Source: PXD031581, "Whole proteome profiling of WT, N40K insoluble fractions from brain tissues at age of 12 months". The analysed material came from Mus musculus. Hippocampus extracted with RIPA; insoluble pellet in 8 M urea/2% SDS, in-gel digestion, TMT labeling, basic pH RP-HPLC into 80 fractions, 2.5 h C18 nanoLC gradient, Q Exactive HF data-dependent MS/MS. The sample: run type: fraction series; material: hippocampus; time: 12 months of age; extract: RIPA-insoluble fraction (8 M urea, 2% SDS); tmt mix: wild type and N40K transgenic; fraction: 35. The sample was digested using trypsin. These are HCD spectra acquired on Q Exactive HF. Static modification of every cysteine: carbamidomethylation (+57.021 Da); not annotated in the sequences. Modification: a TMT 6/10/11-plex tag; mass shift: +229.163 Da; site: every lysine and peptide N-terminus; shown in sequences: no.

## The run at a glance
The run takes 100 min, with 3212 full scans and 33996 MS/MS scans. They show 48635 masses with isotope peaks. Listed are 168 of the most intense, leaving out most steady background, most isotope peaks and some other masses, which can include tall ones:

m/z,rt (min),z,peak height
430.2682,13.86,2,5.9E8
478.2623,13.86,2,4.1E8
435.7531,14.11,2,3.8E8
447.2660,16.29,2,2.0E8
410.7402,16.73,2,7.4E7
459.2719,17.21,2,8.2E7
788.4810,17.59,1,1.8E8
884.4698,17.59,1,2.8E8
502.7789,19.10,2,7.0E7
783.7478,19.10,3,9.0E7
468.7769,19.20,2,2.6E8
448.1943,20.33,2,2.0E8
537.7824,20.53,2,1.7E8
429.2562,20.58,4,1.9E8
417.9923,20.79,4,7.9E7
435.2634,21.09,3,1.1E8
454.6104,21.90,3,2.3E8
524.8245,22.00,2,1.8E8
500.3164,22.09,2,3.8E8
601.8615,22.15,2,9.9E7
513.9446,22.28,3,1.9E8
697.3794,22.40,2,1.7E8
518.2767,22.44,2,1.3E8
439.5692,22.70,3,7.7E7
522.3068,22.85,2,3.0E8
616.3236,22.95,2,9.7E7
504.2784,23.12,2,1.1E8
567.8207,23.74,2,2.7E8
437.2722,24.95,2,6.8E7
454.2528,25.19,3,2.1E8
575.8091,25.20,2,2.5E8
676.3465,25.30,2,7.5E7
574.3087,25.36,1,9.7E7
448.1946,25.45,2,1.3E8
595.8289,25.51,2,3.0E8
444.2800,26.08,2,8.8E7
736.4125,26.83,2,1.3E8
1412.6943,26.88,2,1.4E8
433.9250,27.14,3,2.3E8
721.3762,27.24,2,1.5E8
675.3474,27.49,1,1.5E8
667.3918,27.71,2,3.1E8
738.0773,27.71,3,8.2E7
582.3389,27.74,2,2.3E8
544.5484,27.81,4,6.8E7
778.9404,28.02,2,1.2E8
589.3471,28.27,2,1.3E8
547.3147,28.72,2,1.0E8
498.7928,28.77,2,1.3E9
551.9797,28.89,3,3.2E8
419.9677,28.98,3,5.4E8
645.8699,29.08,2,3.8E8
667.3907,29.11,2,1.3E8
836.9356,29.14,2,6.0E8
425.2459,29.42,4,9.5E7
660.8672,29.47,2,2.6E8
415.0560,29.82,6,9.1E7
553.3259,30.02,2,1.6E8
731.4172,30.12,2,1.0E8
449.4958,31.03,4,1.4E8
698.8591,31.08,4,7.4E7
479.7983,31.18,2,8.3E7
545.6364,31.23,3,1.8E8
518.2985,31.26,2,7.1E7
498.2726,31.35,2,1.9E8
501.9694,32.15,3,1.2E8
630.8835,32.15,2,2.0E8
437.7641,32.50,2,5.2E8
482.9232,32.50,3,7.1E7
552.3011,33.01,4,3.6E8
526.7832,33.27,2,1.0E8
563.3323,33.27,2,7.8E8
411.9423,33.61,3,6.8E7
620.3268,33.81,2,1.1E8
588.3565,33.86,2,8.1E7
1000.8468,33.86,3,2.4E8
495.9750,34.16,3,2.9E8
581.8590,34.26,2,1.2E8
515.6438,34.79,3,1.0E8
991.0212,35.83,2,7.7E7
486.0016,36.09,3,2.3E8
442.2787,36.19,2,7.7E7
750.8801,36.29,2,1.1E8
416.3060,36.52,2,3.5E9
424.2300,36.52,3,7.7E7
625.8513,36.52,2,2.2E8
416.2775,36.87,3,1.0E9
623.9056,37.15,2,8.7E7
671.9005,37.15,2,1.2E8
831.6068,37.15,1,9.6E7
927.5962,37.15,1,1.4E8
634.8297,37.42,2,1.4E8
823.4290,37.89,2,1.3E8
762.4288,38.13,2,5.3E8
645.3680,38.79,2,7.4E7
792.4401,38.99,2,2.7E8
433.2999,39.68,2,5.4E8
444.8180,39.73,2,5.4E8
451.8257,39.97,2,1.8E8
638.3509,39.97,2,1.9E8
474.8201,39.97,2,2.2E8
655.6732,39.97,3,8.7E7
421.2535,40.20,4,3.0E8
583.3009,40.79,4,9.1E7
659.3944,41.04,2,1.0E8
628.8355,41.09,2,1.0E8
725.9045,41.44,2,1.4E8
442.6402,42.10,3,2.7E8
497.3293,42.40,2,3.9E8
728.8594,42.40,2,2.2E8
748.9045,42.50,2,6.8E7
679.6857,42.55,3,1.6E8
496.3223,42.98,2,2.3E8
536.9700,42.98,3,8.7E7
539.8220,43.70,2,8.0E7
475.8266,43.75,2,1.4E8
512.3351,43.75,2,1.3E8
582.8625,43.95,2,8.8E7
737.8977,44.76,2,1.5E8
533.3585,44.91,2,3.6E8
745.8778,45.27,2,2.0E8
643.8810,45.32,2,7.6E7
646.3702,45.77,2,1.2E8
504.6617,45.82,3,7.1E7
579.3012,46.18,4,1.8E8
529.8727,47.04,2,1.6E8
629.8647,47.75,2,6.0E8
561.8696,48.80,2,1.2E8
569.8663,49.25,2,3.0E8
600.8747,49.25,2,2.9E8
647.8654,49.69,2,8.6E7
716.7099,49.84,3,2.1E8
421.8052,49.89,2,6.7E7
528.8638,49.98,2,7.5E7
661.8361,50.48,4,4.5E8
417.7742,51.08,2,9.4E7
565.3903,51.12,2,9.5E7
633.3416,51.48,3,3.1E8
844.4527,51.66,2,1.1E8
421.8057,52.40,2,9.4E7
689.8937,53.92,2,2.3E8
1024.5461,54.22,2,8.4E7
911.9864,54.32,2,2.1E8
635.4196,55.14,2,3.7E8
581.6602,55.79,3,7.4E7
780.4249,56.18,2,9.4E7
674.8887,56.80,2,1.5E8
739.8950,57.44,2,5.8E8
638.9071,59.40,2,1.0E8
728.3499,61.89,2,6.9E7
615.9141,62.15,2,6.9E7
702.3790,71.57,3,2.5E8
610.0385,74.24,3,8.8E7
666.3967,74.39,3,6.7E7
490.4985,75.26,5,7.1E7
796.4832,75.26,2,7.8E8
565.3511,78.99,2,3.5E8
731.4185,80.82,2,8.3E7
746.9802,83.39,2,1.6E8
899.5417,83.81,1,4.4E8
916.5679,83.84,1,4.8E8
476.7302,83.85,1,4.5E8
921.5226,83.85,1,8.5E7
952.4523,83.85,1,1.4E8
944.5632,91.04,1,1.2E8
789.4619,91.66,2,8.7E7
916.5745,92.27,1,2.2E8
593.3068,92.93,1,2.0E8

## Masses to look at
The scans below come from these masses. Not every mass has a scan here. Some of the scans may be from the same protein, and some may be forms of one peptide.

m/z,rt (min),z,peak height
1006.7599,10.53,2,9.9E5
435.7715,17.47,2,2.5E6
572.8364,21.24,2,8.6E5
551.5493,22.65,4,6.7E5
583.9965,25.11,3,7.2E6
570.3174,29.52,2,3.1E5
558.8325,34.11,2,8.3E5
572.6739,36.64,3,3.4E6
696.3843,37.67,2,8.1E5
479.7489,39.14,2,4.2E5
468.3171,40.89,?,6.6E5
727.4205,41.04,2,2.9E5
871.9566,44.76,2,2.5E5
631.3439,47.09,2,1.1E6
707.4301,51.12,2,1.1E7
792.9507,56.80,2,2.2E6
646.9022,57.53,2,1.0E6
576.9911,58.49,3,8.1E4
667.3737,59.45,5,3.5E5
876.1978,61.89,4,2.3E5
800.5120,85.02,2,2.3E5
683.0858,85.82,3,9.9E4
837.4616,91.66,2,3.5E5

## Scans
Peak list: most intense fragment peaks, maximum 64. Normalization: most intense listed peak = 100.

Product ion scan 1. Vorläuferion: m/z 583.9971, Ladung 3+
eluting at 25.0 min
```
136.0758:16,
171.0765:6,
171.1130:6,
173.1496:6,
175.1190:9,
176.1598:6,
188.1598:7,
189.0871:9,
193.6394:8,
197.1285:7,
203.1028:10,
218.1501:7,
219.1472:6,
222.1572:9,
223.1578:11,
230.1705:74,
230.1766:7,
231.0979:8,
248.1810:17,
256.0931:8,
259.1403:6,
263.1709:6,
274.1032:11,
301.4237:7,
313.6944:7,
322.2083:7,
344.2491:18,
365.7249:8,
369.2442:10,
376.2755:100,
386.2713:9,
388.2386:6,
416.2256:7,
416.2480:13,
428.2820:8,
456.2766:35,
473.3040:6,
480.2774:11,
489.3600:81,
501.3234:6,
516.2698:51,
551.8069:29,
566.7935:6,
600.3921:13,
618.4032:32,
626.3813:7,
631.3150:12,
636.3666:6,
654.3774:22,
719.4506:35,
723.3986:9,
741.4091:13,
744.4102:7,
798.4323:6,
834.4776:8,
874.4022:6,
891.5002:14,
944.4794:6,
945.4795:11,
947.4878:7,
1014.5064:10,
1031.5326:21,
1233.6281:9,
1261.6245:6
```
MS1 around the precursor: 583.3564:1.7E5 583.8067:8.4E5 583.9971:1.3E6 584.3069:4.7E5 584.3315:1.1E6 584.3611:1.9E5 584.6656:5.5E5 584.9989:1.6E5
Putative IDs:
* RSPTSTGDTELK | very high, 99%
Protein: MAP/microtubule affinity-regulating kinase 4 (Mark4, Q8CIP4)
Fragment matches:
376.2755 y1
489.3600 y2
230.1705 whole tag
516.2698 b8 2+
456.2766 b2-NH3
719.4506 y4
618.4032 y3
654.3774 b4-NH3
1031.5326 b8
891.5002 y6
741.4091 b5-NH3
600.3921 y3-H2O
631.3150 b10 2+
274.1032 int TGD
1014.5064 b8-NH3
203.1028 int TE-CO
1233.6281 a10
386.2713 b1
189.0871 int TS
834.4776 y5
193.6394 b1 2+
256.0931 int TGD-H2O
231.0979 int TE
1261.6245 b10
171.0765 int TS-H2O
473.3040 b2
566.7935 b9 2+

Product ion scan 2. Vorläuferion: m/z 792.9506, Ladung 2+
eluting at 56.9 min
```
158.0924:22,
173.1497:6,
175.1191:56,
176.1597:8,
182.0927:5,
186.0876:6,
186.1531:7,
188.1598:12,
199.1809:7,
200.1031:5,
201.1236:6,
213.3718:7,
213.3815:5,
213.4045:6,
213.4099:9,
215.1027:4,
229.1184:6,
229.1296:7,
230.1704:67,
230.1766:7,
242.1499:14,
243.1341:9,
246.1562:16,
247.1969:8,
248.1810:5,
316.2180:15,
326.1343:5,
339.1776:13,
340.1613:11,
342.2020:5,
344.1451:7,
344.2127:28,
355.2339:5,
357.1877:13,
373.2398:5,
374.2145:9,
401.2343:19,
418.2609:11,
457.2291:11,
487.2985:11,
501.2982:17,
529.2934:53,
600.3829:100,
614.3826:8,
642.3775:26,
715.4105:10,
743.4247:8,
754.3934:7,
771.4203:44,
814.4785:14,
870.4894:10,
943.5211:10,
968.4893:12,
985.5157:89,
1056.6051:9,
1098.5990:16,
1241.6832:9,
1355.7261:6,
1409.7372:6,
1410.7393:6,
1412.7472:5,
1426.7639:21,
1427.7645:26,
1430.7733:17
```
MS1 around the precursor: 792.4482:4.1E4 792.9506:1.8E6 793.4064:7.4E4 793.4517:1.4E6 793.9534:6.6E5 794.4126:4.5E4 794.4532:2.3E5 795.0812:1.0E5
Putative IDs:
* NGQLEVDIIQAR | very high, 99%
Protein: Regulating synaptic membrane exocytosis protein 4 (Rims4, P60191)
Fragment matches:
600.3829 y5
985.5157 b7
230.1704 whole tag
175.1191 y1
529.2934 b3
771.4203 b5
344.2127 b1
642.3775 b4
158.0924 y1-NH3
401.2343 b2
501.2982 a3
1098.5990 b8
246.1562 y2
316.2180 a1
814.4785 y7
242.1499 int QL
357.1877 y3-NH3
968.4893 b7-NH3
487.2985 y4
457.2291 int LEVD
870.4894 b6
943.5211 y8
715.4105 y6
243.1341 int LE
1241.6832 y11
374.2145 y3
1056.6051 y9
614.3826 a4
743.4247 a5
229.1296 y2-NH3
344.1451 int EVD
754.3934 b5-NH3
186.0876 int GQ
229.1184 int EV
201.1236 int EV-CO
200.1031 int QA
342.2020 int LEV
326.1343 int EVD-H2O
355.2339 int IIQ
373.2398 a2
215.1027 int VD

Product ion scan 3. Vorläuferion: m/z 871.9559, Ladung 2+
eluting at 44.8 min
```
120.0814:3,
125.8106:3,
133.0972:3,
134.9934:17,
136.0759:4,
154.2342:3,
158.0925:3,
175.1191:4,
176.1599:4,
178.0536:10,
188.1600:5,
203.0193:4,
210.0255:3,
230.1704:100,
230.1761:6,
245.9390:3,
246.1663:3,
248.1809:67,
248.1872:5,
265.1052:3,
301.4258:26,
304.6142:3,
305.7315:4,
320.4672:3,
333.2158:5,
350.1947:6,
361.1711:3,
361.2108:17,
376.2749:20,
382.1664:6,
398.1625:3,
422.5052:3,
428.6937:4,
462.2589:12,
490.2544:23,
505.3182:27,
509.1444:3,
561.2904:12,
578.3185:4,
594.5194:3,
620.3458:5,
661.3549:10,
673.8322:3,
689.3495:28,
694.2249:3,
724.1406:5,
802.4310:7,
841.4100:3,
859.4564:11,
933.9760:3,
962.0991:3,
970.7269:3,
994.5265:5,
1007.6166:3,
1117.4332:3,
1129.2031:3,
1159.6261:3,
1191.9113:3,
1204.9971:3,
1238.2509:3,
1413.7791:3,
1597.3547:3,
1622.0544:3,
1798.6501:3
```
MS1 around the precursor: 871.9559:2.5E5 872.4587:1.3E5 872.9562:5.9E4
Putative IDs:
* MEAQLGYTDEK | very high, 99%
Protein: Chromodomain-helicase-DNA-binding protein 5 (Chd5, A2A8L1)
Fragment matches:
230.1704 whole tag
689.3495 b4
505.3182 y2
490.2544 b2
376.2749 y1
361.2108 b1
561.2904 b3
462.2589 a2
859.4564 b6
661.3549 a4
802.4310 b5
333.2158 a1
620.3458 y3
136.0759 Y immonium

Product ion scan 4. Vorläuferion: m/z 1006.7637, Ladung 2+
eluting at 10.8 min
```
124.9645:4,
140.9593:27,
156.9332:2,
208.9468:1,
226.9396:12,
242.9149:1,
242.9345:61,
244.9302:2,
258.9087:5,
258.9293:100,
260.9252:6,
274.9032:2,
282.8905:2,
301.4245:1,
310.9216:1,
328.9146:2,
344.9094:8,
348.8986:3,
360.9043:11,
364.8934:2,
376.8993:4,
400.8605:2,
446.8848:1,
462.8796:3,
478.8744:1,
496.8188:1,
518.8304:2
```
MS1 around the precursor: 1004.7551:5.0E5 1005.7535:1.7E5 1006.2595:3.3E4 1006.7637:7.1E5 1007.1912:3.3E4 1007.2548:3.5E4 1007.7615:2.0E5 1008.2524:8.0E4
Putative IDs: no reliable match

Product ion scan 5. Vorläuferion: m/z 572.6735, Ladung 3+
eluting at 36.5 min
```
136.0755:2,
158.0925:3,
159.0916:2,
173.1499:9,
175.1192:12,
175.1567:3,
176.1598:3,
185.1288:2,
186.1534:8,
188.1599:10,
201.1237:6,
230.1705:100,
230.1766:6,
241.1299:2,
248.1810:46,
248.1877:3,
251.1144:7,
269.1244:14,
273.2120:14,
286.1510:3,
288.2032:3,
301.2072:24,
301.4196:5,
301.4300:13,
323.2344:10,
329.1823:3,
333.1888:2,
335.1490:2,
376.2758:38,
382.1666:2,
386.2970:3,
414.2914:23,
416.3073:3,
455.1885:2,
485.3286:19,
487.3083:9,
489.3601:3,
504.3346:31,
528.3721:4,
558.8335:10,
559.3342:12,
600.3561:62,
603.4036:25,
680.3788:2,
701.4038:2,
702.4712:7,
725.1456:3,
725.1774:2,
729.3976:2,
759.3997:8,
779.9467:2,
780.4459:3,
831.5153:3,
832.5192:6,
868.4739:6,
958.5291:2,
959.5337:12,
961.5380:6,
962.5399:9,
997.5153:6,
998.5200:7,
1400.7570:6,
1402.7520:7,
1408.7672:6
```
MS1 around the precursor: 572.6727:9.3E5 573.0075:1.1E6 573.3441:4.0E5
Putative IDs:
* ALADEREVVQK | very high, 99%
Protein: Spectrin beta chain (Sptb, Q3UGX2)
Fragment matches:
230.1705 whole tag
600.3561 b4
376.2758 y1
504.3346 y2
603.4036 y3
301.2072 b1
414.2914 b2
485.3286 b3
273.2120 a1
559.3342 y7 2+ isotope
558.8335 y7 2+
487.3083 y2-NH3
998.5200 b7-NH3 isotope
702.4712 y4
997.5153 b7-NH3
868.4739 b6-NH3
286.1510 int ER
831.5153 y5
386.2970 a2
729.3976 b5
701.4038 a5
185.1288 int LA

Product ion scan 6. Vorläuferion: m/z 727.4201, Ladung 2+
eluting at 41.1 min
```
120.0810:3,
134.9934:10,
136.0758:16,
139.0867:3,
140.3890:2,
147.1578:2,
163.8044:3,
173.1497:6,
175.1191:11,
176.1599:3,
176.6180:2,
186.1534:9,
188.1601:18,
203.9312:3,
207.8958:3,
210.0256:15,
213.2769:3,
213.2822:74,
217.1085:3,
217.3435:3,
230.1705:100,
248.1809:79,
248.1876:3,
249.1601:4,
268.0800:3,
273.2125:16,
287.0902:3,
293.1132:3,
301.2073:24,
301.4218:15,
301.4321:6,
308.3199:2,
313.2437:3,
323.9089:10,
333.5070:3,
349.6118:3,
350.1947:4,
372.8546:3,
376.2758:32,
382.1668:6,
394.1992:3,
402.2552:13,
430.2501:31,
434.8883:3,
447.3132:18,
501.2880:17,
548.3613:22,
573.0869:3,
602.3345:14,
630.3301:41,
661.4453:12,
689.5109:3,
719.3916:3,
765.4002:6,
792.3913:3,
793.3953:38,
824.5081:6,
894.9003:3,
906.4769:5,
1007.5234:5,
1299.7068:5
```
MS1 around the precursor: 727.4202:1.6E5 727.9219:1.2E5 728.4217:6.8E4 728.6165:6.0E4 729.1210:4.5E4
Putative IDs:
* AEAEYITAK | very high, 99%
Protein: RAB6-interacting golgin (Gorab, Q8BRM2)
Fragment matches:
230.1705 whole tag
630.3301 b4
793.3953 b5
376.2758 y1
430.2501 b2
301.2073 b1
548.3613 y3
447.3132 y2
501.2880 b3
273.2125 a1
136.0758 Y immonium
602.3345 a4
402.2552 a2
661.4453 y4
765.4002 a5
824.5081 y5
906.4769 b6
1007.5234 b7

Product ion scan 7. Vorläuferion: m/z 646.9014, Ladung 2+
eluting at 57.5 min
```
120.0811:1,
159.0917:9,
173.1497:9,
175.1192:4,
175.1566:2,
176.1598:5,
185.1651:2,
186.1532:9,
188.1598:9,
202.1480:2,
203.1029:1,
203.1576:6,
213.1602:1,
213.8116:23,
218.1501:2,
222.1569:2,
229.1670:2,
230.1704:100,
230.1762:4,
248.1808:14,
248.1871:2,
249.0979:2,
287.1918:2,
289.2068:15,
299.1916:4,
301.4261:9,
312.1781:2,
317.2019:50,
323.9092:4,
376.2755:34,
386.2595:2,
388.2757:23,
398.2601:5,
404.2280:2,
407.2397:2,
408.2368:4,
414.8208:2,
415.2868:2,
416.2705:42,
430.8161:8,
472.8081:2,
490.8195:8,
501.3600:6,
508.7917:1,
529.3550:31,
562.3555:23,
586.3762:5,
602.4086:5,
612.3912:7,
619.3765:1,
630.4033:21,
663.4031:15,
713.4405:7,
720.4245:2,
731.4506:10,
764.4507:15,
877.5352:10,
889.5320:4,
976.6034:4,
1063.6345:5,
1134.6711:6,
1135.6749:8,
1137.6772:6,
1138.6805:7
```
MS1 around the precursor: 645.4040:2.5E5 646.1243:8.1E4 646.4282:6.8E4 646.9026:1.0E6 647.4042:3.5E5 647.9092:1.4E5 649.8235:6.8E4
Putative IDs:
* SVLTTWK | very high, 99%
Protein: Polyglutamylase complex subunit TTLL1 (Ttll1, Q91V51)
Fragment matches:
230.1704 whole tag
317.2019 b1
416.2705 b2
376.2755 y1
529.3550 b3
562.3555 y2
388.2757 a2
630.4033 b4
663.4031 y3
764.4507 y4
289.2068 a1
877.5352 y5
731.4506 b5
159.0917 W immonium
713.4405 b5-H2O
612.3912 b4-H2O
501.3600 a3
602.4086 a4
398.2601 b2-H2O
976.6034 y6
185.1651 int VL-CO
203.1029 int TT
213.1602 int VL

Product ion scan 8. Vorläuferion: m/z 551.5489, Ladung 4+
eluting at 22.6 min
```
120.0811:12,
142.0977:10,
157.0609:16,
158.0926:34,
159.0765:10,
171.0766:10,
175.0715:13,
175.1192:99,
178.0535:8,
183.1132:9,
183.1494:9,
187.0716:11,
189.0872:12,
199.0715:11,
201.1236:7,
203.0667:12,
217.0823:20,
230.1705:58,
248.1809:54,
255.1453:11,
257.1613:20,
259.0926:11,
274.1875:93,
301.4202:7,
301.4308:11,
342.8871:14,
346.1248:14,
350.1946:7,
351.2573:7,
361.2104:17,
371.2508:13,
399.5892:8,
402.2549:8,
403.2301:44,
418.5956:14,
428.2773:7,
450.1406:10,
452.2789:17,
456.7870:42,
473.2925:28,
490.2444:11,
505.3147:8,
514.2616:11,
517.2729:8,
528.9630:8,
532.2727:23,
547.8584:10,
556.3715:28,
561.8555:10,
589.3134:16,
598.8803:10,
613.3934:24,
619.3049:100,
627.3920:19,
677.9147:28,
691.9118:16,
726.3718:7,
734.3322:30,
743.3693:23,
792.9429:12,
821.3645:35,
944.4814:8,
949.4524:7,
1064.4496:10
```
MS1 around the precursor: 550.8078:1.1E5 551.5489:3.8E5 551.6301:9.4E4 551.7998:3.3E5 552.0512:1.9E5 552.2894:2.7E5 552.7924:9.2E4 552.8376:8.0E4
Putative IDs:
* KREGPIGGESDSEEVR | very high, 99%
Protein: Microtubule cross-linking factor 3 (Mtcl3, Q6NZL0)
Fragment matches:
619.3049 y5
175.1192 y1
274.1875 y2
230.1705 whole tag
403.2301 y3
456.7870 b4-NH3 2+
821.3645 y7
158.0926 y1-NH3
734.3322 y6
532.2727 y4
217.0823 int ES
257.1613 y2-NH3
627.3920 b8 2+
691.9118 b9 2+
346.1248 int SEE
418.5956 b8 3+
342.8871 b5 3+
175.0715 int SD-CO
792.9429 b11 2+
203.0667 int SD
189.0872 int ES-CO
514.2616 y4-H2O
259.0926 int EE
199.0715 int ES-H2O
187.0716 int EG
561.8555 b6-NH3 2+
159.0765 int EG-CO
598.8803 b7 2+
1064.4496 y10
399.5892 b7 3+
528.9630 b11 3+
505.3147 b5-NH3 2+
428.2773 b3-NH3 2+

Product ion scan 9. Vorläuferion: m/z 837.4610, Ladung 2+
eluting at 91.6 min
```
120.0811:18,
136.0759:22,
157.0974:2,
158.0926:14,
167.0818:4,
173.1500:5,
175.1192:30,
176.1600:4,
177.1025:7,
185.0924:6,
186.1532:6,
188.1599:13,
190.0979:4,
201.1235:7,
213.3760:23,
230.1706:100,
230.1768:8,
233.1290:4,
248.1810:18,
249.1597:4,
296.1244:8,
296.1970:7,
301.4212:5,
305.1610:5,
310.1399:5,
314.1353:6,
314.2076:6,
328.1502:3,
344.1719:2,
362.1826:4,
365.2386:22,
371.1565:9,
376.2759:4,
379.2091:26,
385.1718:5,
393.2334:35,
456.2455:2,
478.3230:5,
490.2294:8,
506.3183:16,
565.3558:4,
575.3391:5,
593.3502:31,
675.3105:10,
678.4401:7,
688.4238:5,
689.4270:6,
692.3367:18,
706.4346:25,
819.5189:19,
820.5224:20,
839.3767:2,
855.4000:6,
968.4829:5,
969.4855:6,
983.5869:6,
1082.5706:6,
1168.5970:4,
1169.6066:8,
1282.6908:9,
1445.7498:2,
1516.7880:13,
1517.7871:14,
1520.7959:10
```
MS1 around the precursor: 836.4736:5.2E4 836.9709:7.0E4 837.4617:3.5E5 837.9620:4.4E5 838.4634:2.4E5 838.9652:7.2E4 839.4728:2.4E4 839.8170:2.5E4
Putative IDs:
* YLSLLYPSEGFR | very high, 99%
Protein: Protein mono-ADP-ribosyltransferase PARP4 (Parp4, E9PYK3)
Fragment matches:
230.1706 whole tag
393.2334 b1
593.3502 b3
175.1192 y1
379.2091 y3
706.4346 b4
365.2386 a1
136.0759 Y immonium
820.5224 b5 isotope
819.5189 b5
120.0811 F immonium
692.3367 y6
506.3183 b2
158.0926 y1-NH3
675.3105 y6-NH3
371.1565 int PSEG
296.1244 int PSE-H2O
201.1235 int LS
296.1970 int LSL-H2O
678.4401 a4
185.0924 int PS
314.2076 int LSL
314.1353 int PSE
855.4000 y7
688.4238 b4-H2O
305.1610 y2-NH3
575.3391 b3-H2O
478.3230 a2
968.4829 y8
362.1826 y3-NH3
167.0818 int PS-H2O
565.3558 a3
1168.5970 y10
157.0974 int PS-CO

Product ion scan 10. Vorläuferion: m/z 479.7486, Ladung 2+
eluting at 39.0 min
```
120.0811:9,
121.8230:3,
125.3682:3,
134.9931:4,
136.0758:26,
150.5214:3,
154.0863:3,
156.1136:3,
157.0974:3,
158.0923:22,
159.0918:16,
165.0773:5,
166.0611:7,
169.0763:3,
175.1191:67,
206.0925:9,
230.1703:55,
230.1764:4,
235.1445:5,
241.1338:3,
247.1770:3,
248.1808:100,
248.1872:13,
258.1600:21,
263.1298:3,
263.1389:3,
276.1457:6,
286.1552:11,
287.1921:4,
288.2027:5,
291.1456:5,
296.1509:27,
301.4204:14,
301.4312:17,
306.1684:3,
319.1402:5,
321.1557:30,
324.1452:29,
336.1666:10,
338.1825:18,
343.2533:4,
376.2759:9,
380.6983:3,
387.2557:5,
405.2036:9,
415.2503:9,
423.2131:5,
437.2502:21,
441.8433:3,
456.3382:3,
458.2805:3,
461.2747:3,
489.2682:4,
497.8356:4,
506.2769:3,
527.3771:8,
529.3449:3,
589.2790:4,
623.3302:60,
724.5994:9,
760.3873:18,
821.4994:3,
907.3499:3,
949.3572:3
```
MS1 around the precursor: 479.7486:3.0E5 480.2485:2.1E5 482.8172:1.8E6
Putative IDs: none found

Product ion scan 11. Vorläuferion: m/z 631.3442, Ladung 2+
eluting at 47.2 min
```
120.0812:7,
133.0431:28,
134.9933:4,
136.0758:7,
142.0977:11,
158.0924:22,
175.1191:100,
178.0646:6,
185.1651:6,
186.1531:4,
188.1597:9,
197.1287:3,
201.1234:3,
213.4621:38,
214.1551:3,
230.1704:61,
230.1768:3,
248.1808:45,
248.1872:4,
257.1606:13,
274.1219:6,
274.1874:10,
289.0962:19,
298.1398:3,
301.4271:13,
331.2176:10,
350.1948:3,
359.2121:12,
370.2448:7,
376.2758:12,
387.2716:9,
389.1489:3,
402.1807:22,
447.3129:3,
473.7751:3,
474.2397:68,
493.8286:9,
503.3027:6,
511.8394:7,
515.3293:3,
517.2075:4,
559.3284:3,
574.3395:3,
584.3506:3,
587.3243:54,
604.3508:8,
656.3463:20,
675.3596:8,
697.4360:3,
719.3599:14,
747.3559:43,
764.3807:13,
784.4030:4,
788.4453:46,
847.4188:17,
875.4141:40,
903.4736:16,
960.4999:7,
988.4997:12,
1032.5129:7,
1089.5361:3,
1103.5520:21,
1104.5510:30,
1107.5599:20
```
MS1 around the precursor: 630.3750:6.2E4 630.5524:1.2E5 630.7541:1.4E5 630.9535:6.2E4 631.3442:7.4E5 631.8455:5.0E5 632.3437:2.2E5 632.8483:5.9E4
Putative IDs:
* EDLCQLVR | very high, 99%
Protein: Protein mono-ADP-ribosyltransferase PARP4 (Parp4, E9PYK3)
Fragment matches:
175.1191 y1
474.2397 b2
230.1704 whole tag
587.3243 b3
788.4453 y6
747.3559 b4
875.4141 b5
133.0431 C(cam) immonium
158.0924 y1-NH3
402.1807 int LCQ
289.0962 int CQ
847.4188 a5
903.4736 y7
719.3599 a4
257.1606 y2-NH3
359.2121 b1
988.4997 b6
331.2176 a1
274.1874 y2
387.2716 y3
675.3596 y5
960.4999 a6
370.2448 y3-NH3
274.1219 int LC
517.2075 int DLCQ
559.3284 a3
515.3293 y4
389.1489 int DLC

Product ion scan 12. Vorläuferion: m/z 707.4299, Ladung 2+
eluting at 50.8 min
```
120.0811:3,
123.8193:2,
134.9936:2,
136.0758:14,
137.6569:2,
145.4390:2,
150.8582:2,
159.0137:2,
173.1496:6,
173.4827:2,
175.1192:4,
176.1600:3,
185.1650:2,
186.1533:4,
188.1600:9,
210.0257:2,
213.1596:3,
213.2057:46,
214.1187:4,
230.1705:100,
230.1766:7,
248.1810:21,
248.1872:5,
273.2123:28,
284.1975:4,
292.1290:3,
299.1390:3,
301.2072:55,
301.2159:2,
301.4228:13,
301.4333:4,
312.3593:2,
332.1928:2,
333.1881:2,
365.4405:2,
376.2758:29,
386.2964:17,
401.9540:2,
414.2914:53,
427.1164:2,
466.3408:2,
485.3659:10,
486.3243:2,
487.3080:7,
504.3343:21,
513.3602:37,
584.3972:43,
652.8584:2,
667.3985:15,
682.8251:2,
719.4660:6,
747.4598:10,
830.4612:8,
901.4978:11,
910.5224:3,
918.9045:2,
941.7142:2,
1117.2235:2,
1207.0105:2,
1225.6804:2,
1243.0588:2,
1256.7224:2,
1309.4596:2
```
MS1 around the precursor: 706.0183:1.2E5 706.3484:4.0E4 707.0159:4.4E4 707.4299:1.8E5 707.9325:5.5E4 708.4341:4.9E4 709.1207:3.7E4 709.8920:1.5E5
Putative IDs:
* ALVAYYQK | very high, 99%
Protein: Small ribosomal subunit protein uS9 (Rps16, P14131)
Fragment matches:
230.1705 whole tag
301.2072 b1
414.2914 b2
584.3972 b4
513.3602 b3
376.2758 y1
273.2123 a1
504.3343 y2
386.2964 a2
667.3985 y3
136.0758 Y immonium
901.4978 y5
747.4598 b5
485.3659 a3
830.4612 y4
487.3080 y2-NH3
719.4660 a5
284.1975 int LVA
910.5224 b6
213.1596 int LV
292.1290 int YQ
486.3243 y2-H2O
185.1650 int LV-CO

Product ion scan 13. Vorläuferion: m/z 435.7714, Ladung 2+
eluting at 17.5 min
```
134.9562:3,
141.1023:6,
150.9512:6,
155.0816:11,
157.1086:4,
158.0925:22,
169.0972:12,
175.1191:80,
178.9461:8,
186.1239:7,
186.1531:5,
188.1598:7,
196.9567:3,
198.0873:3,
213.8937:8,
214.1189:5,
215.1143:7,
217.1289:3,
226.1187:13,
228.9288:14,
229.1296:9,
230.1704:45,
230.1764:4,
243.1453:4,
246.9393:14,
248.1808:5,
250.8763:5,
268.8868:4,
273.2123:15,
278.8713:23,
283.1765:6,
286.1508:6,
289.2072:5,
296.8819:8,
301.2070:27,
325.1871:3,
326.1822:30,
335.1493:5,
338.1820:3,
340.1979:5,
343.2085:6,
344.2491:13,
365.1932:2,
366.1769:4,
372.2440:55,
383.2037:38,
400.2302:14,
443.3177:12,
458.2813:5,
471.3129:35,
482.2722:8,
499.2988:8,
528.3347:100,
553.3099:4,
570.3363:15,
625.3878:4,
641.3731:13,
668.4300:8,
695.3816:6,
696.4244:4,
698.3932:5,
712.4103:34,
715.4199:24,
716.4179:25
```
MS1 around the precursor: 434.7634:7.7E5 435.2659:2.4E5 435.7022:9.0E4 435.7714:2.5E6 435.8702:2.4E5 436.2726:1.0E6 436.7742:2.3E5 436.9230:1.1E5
Putative IDs:
* AAVGPAR | very high, 99%
Protein: FMR1 autosomal homolog 2 (Fxr2, A0A991EKZ2)
Fragment matches:
528.3347 b4
175.1191 y1
372.2440 b2
230.1704 whole tag
383.2037 y4-NH3
471.3129 b3
326.1822 y3-NH3
301.2070 b1
158.0925 y1-NH3
273.2123 a1
570.3363 y6
400.2302 y4
344.2491 a2
226.1187 int GPA
169.0972 int PA
443.3177 a3
155.0816 int GP
229.1296 y2-NH3
499.2988 y5
668.4300 a6
482.2722 y5-NH3
141.1023 int PA-CO
343.2085 y3
625.3878 b5
553.3099 y6-NH3
157.1086 y1-H2O
696.4244 b6
325.1871 int AVGP

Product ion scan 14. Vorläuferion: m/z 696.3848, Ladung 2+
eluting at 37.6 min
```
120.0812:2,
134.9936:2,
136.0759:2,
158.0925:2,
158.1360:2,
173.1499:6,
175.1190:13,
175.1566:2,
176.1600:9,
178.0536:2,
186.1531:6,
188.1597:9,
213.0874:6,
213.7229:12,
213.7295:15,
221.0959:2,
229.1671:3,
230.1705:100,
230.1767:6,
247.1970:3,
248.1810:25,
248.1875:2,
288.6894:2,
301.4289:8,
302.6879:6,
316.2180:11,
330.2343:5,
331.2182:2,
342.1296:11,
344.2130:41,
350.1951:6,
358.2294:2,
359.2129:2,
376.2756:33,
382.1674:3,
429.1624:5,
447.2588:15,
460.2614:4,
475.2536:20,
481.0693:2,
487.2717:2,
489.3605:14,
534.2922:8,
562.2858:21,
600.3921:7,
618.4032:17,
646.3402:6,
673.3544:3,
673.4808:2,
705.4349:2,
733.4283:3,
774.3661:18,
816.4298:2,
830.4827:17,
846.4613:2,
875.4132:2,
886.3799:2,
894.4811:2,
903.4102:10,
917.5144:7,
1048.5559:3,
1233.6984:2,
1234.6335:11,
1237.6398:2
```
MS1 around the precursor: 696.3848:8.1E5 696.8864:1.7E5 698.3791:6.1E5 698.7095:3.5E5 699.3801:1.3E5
Putative IDs:
* NMSPDEIK | very high, 99%
Protein: SAP30-binding protein (Sap30bp, Q02614)
Fragment matches:
230.1705 whole tag
344.2130 b1
376.2756 y1
562.2858 b3
475.2536 b2
774.3661 b5
618.4032 y3
830.4827 y5
447.2588 a2
489.3605 y2
316.2180 a1
342.1296 int PDE
903.4102 b6
534.2922 a3
600.3921 y3-H2O
917.5144 y6
213.0874 int PD
429.1624 int SPDE
1048.5559 y7
733.4283 y4
875.4132 a6
886.3799 b6-NH3

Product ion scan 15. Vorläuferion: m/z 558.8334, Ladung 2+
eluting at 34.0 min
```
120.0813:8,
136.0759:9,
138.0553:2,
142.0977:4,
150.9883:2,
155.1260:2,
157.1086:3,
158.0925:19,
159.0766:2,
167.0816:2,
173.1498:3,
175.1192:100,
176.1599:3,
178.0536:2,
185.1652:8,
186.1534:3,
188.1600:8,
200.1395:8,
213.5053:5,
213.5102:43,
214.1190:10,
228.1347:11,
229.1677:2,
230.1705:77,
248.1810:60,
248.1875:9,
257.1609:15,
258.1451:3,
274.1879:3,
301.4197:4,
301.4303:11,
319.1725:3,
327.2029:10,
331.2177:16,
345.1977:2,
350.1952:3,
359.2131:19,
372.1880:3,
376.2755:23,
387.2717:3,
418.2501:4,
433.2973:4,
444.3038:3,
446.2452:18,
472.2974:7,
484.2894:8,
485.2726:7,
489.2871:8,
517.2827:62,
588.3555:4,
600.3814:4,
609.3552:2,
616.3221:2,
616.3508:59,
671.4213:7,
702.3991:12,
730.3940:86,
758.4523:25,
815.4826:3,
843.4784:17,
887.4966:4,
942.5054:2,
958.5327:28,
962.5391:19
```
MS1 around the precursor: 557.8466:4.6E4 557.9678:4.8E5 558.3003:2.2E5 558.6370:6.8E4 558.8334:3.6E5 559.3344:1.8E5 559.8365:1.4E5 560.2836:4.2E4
Putative IDs:
* ESAVNLVR | very high, 99%
Protein: Protein phosphatase 1 regulatory subunit 12B (Ppp1r12b, Q8BG95)
Fragment matches:
175.1192 y1
730.3940 b5
230.1705 whole tag
517.2827 b3
616.3508 b4
758.4523 y7
158.0925 y1-NH3
359.2131 b1
446.2452 b2
843.4784 b6
331.2177 a1
257.1609 y2-NH3
702.3991 a5
228.1347 int NL
327.2029 int VNL
214.1190 int VN
484.2894 y4-NH3
489.2871 a3
200.1395 int NL-CO
671.4213 y6
588.3555 a4
600.3814 y5
418.2501 a2
157.1086 y1-H2O
274.1879 y2
372.1880 int SAVN
815.4826 a6
387.2717 y3
258.1451 int SAV
159.0766 int SA

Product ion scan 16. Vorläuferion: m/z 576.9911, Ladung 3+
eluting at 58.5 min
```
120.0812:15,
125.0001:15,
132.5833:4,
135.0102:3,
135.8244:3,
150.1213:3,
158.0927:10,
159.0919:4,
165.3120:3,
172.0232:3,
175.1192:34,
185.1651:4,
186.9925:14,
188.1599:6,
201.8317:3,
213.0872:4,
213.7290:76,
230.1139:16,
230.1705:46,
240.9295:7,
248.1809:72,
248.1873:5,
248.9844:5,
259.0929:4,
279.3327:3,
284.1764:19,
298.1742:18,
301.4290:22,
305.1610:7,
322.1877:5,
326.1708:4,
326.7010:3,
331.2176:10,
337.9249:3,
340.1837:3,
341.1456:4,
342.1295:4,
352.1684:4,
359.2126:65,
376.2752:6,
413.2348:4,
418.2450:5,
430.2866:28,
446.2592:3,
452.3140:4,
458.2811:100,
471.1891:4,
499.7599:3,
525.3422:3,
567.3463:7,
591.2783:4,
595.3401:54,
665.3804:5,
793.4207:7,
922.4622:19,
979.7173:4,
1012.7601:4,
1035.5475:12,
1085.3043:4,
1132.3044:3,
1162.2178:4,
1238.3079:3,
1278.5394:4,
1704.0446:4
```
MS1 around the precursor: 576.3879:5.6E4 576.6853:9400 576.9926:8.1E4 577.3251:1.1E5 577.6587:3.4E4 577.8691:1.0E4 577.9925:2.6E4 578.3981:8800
Putative IDs:
* EVHVIEETQLFR | very high, 99%
Protein: Semaphorin-4D (Sema4d, O09126)
Fragment matches:
458.2811 b2
359.2126 b1
595.3401 b3
230.1705 whole tag
175.1192 y1
430.2866 a2
922.4622 y7
298.1742 b3 2+
230.1139 int TQ
120.0812 F immonium
1035.5475 y8
331.2176 a1
158.0927 y1-NH3
305.1610 y2-NH3
567.3463 a3
793.4207 y6
418.2450 y3-NH3
322.1877 y2
259.0929 int EE

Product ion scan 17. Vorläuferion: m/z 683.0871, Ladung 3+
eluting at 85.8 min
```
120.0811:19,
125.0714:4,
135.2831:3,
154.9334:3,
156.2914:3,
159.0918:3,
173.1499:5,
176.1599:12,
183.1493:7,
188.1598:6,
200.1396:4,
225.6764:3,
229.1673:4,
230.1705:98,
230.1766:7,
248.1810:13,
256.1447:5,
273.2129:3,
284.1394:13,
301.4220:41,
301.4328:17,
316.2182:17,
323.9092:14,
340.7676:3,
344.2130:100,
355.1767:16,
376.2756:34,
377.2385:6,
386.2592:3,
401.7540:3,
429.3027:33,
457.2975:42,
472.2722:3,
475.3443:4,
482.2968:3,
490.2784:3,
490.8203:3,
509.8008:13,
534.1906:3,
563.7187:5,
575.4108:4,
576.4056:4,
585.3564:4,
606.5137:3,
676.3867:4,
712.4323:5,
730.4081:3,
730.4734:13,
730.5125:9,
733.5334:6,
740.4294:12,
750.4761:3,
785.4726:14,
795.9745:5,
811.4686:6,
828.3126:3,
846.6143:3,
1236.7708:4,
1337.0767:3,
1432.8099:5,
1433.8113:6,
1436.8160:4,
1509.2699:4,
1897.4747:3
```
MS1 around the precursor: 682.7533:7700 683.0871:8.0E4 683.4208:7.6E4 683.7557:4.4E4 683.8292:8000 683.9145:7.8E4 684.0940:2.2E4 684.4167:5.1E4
Putative IDs:
* NIPWAFENIKK | high, 90%
Protein: Protein mono-ADP-ribosyltransferase PARP4 (Parp4, E9PYK3)
Fragment matches:
344.2130 b1
230.1705 whole tag
457.2975 b2
376.2756 y1
429.3027 a2
120.0811 F immonium
316.2182 a1
355.1767 int PWA
284.1394 int PW
740.4294 b4
811.4686 b5
733.5334 y2
256.1447 int PW-CO
795.9745 y9 2+
712.4323 a4
1236.7708 y6
846.6143 y3
159.0918 W immonium

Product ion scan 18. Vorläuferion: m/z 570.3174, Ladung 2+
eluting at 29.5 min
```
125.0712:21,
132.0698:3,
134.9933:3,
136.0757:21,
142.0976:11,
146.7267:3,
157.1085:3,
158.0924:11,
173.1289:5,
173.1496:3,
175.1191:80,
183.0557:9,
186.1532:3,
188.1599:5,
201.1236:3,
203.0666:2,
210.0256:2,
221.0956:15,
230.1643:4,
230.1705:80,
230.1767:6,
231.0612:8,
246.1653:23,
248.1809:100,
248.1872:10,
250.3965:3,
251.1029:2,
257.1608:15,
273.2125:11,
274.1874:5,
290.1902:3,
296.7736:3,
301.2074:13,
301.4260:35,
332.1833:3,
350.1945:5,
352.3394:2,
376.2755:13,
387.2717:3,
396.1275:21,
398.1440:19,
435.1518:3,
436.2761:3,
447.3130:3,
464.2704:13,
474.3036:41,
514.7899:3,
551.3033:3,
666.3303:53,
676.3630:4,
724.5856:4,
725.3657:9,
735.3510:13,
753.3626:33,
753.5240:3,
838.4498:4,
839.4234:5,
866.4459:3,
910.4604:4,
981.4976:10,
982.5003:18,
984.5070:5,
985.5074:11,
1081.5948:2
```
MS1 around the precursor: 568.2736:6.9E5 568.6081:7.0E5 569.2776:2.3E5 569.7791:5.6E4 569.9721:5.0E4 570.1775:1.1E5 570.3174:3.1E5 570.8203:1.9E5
Putative IDs:
* AYSN(+0.98)SIVR | very high, 99%
Protein: WD repeat-containing protein 13 (Wdr13, Q91V09)
Fragment matches:
230.1705 whole tag
175.1191 y1
666.3303 b4
474.3036 y4
753.3626 b5
136.0757 Y immonium
257.1608 y2-NH3
301.2074 b1
464.2704 b2
735.3510 b5-H2O
158.0924 y1-NH3
273.2125 a1
725.3657 a5
839.4234 y7
274.1874 y2
676.3630 y6
838.4498 a6
157.1085 y1-H2O
866.4459 b6
551.3033 b3
436.2761 a2
387.2717 y3

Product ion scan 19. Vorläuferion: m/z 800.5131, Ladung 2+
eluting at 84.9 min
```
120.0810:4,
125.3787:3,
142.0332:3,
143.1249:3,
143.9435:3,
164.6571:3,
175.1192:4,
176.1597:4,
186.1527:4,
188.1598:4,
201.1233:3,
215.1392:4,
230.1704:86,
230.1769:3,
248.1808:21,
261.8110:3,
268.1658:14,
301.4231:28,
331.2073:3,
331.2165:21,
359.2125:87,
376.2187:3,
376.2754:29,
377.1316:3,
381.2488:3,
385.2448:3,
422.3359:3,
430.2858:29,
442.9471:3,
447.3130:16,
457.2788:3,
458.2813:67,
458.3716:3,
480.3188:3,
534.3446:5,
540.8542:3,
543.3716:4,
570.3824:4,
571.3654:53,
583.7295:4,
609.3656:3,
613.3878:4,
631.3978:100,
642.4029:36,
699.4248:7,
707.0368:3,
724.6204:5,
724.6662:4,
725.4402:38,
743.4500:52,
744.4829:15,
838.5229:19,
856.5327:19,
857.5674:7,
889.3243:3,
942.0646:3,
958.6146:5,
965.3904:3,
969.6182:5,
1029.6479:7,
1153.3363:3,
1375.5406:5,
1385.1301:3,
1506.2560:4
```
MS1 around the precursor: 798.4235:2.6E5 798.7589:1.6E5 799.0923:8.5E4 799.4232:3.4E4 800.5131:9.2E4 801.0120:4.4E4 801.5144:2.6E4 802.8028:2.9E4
Putative IDs:
* EVIATLLPSAK | very high, 99%
Protein: Motile sperm domain-containing protein 1 (Mospd1, Q8VEL0)
Fragment matches:
631.3978 y4
359.2125 b1
230.1704 whole tag
458.2813 b2
571.3654 b3
743.4500 b5
725.4402 b5-H2O
642.4029 b4
430.2858 a2
376.2754 y1
331.2165 a1
838.5229 b6-H2O
856.5327 b6
447.3130 y2
744.4829 y5
857.5674 y6
1029.6479 y8
958.6146 y7
534.3446 y3
969.6182 b7
543.3716 a3
215.1392 int TL
613.3878 y4-H2O
385.2448 int VIAT

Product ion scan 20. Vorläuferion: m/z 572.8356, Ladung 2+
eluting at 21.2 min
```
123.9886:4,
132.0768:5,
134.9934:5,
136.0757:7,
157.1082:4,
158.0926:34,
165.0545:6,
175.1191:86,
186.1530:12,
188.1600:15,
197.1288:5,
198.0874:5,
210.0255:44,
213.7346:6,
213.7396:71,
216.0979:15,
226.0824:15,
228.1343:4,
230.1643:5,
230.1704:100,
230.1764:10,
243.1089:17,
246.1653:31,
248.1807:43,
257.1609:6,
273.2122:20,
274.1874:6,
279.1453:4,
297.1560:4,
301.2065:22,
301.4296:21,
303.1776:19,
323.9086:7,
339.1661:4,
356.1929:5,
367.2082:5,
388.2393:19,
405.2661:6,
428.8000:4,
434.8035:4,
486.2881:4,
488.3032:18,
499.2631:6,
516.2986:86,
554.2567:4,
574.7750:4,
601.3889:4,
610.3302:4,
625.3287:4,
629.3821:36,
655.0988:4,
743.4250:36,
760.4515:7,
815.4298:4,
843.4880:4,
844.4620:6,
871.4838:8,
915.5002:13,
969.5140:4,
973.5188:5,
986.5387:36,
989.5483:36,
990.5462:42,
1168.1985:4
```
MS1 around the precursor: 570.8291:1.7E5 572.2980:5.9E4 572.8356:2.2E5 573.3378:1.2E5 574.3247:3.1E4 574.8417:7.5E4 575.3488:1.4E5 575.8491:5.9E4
Putative IDs:
* ASQINQVR | very high, 99%
Protein: C2 domain-containing protein 3 (C2cd3, Q52KB6)
Fragment matches:
230.1704 whole tag
175.1191 y1
516.2986 b3
629.3821 b4
743.4250 b5
158.0926 y1-NH3
301.2065 b1
273.2122 a1
388.2393 b2
488.3032 a3
871.4838 b6
257.1609 y2-NH3
844.4620 y7
274.1874 y2
356.1929 int QIN
843.4880 a6
601.3889 a4
157.1082 y1-H2O

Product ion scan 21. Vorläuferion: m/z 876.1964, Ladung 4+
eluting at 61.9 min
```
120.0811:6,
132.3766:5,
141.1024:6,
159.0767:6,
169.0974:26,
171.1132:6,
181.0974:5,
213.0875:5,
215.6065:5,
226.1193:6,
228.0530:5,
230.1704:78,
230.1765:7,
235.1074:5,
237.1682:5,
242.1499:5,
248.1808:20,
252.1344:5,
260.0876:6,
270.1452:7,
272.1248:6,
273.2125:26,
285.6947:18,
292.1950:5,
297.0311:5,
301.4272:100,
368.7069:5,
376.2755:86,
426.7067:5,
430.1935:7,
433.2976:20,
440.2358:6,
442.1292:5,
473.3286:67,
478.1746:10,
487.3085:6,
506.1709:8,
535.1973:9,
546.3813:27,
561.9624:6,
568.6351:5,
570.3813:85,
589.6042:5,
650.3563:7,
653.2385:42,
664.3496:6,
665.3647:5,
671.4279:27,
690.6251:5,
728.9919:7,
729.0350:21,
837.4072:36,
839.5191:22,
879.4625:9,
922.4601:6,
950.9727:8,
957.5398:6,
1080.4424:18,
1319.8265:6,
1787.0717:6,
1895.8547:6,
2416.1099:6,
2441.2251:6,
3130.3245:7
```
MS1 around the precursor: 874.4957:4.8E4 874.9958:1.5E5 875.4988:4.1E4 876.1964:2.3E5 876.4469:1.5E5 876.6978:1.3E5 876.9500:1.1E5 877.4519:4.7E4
Putative IDs:
* GSHRPDYTALSSGDIGGQTGVDFDPATPPK | high, 90%
Protein: Leucine zipper putative tumor suppressor 1 (Lzts1, P60853)
Fragment matches:
376.2755 y1
570.3813 y3
230.1704 whole tag
473.3286 y2
837.4072 b14 2+
671.4279 y4
839.5191 y6
285.6947 y3 2+
879.4625 b6
950.9727 b17 2+
270.1452 int PAT
650.3563 b4-NH3
440.2358 b6 2+
260.0876 int SGD
272.1248 int GVD
120.0811 F immonium
922.4601 b16 2+
664.3496 b10 2+
252.1344 int PAT-H2O
237.1682 y2 2+

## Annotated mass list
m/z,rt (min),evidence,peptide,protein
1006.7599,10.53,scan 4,not assigned,-
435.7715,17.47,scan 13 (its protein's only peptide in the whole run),AAVGPAR,Fxr2 (rests on one peptide)
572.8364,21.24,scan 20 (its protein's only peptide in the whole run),ASQINQVR,C2cd3 (rests on one peptide)
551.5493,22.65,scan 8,KREGPIGGESDSEEVR,Mtcl3
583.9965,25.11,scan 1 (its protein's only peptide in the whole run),RSPTSTGDTELK,Mark4 (rests on one peptide)
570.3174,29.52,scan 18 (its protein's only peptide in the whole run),AYSN(+0.98)SIVR,Wdr13 (rests on one peptide)
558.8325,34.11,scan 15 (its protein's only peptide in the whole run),ESAVNLVR,Ppp1r12b (rests on one peptide)
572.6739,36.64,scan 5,ALADEREVVQK,Sptb
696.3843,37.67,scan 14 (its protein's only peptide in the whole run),NMSPDEIK,Sap30bp (rests on one peptide)
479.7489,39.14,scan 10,not assigned,-
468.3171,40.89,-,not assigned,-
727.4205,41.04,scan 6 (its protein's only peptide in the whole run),AEAEYITAK,Gorab (rests on one peptide)
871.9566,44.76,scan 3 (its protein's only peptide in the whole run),MEAQLGYTDEK,Chd5 (rests on one peptide)
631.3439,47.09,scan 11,EDLCQLVR,Parp4
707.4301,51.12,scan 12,ALVAYYQK,Rps16
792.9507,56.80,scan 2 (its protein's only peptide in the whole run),NGQLEVDIIQAR,Rims4 (rests on one peptide)
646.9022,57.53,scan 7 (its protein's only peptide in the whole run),SVLTTWK,Ttll1 (rests on one peptide)
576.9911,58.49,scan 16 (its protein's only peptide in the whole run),EVHVIEETQLFR,Sema4d (rests on one peptide)
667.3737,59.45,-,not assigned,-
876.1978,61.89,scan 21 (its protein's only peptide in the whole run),GSHRPDYTALSSGDIGGQTGVDFDPATPPK,Lzts1 (rests on one peptide)
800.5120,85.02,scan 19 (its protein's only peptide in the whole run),EVIATLLPSAK,Mospd1 (rests on one peptide)
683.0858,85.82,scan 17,NIPWAFENIKK,Parp4
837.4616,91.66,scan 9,YLSLLYPSEGFR,Parp4

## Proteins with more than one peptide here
- Scans 9, 11 and 17: 3 peptides of Protein mono-ADP-ribosyltransferase PARP4 (Parp4, E9PYK3). These scans cover residues 340-347, 952-963 and 1907-1917 of its 1969 residues.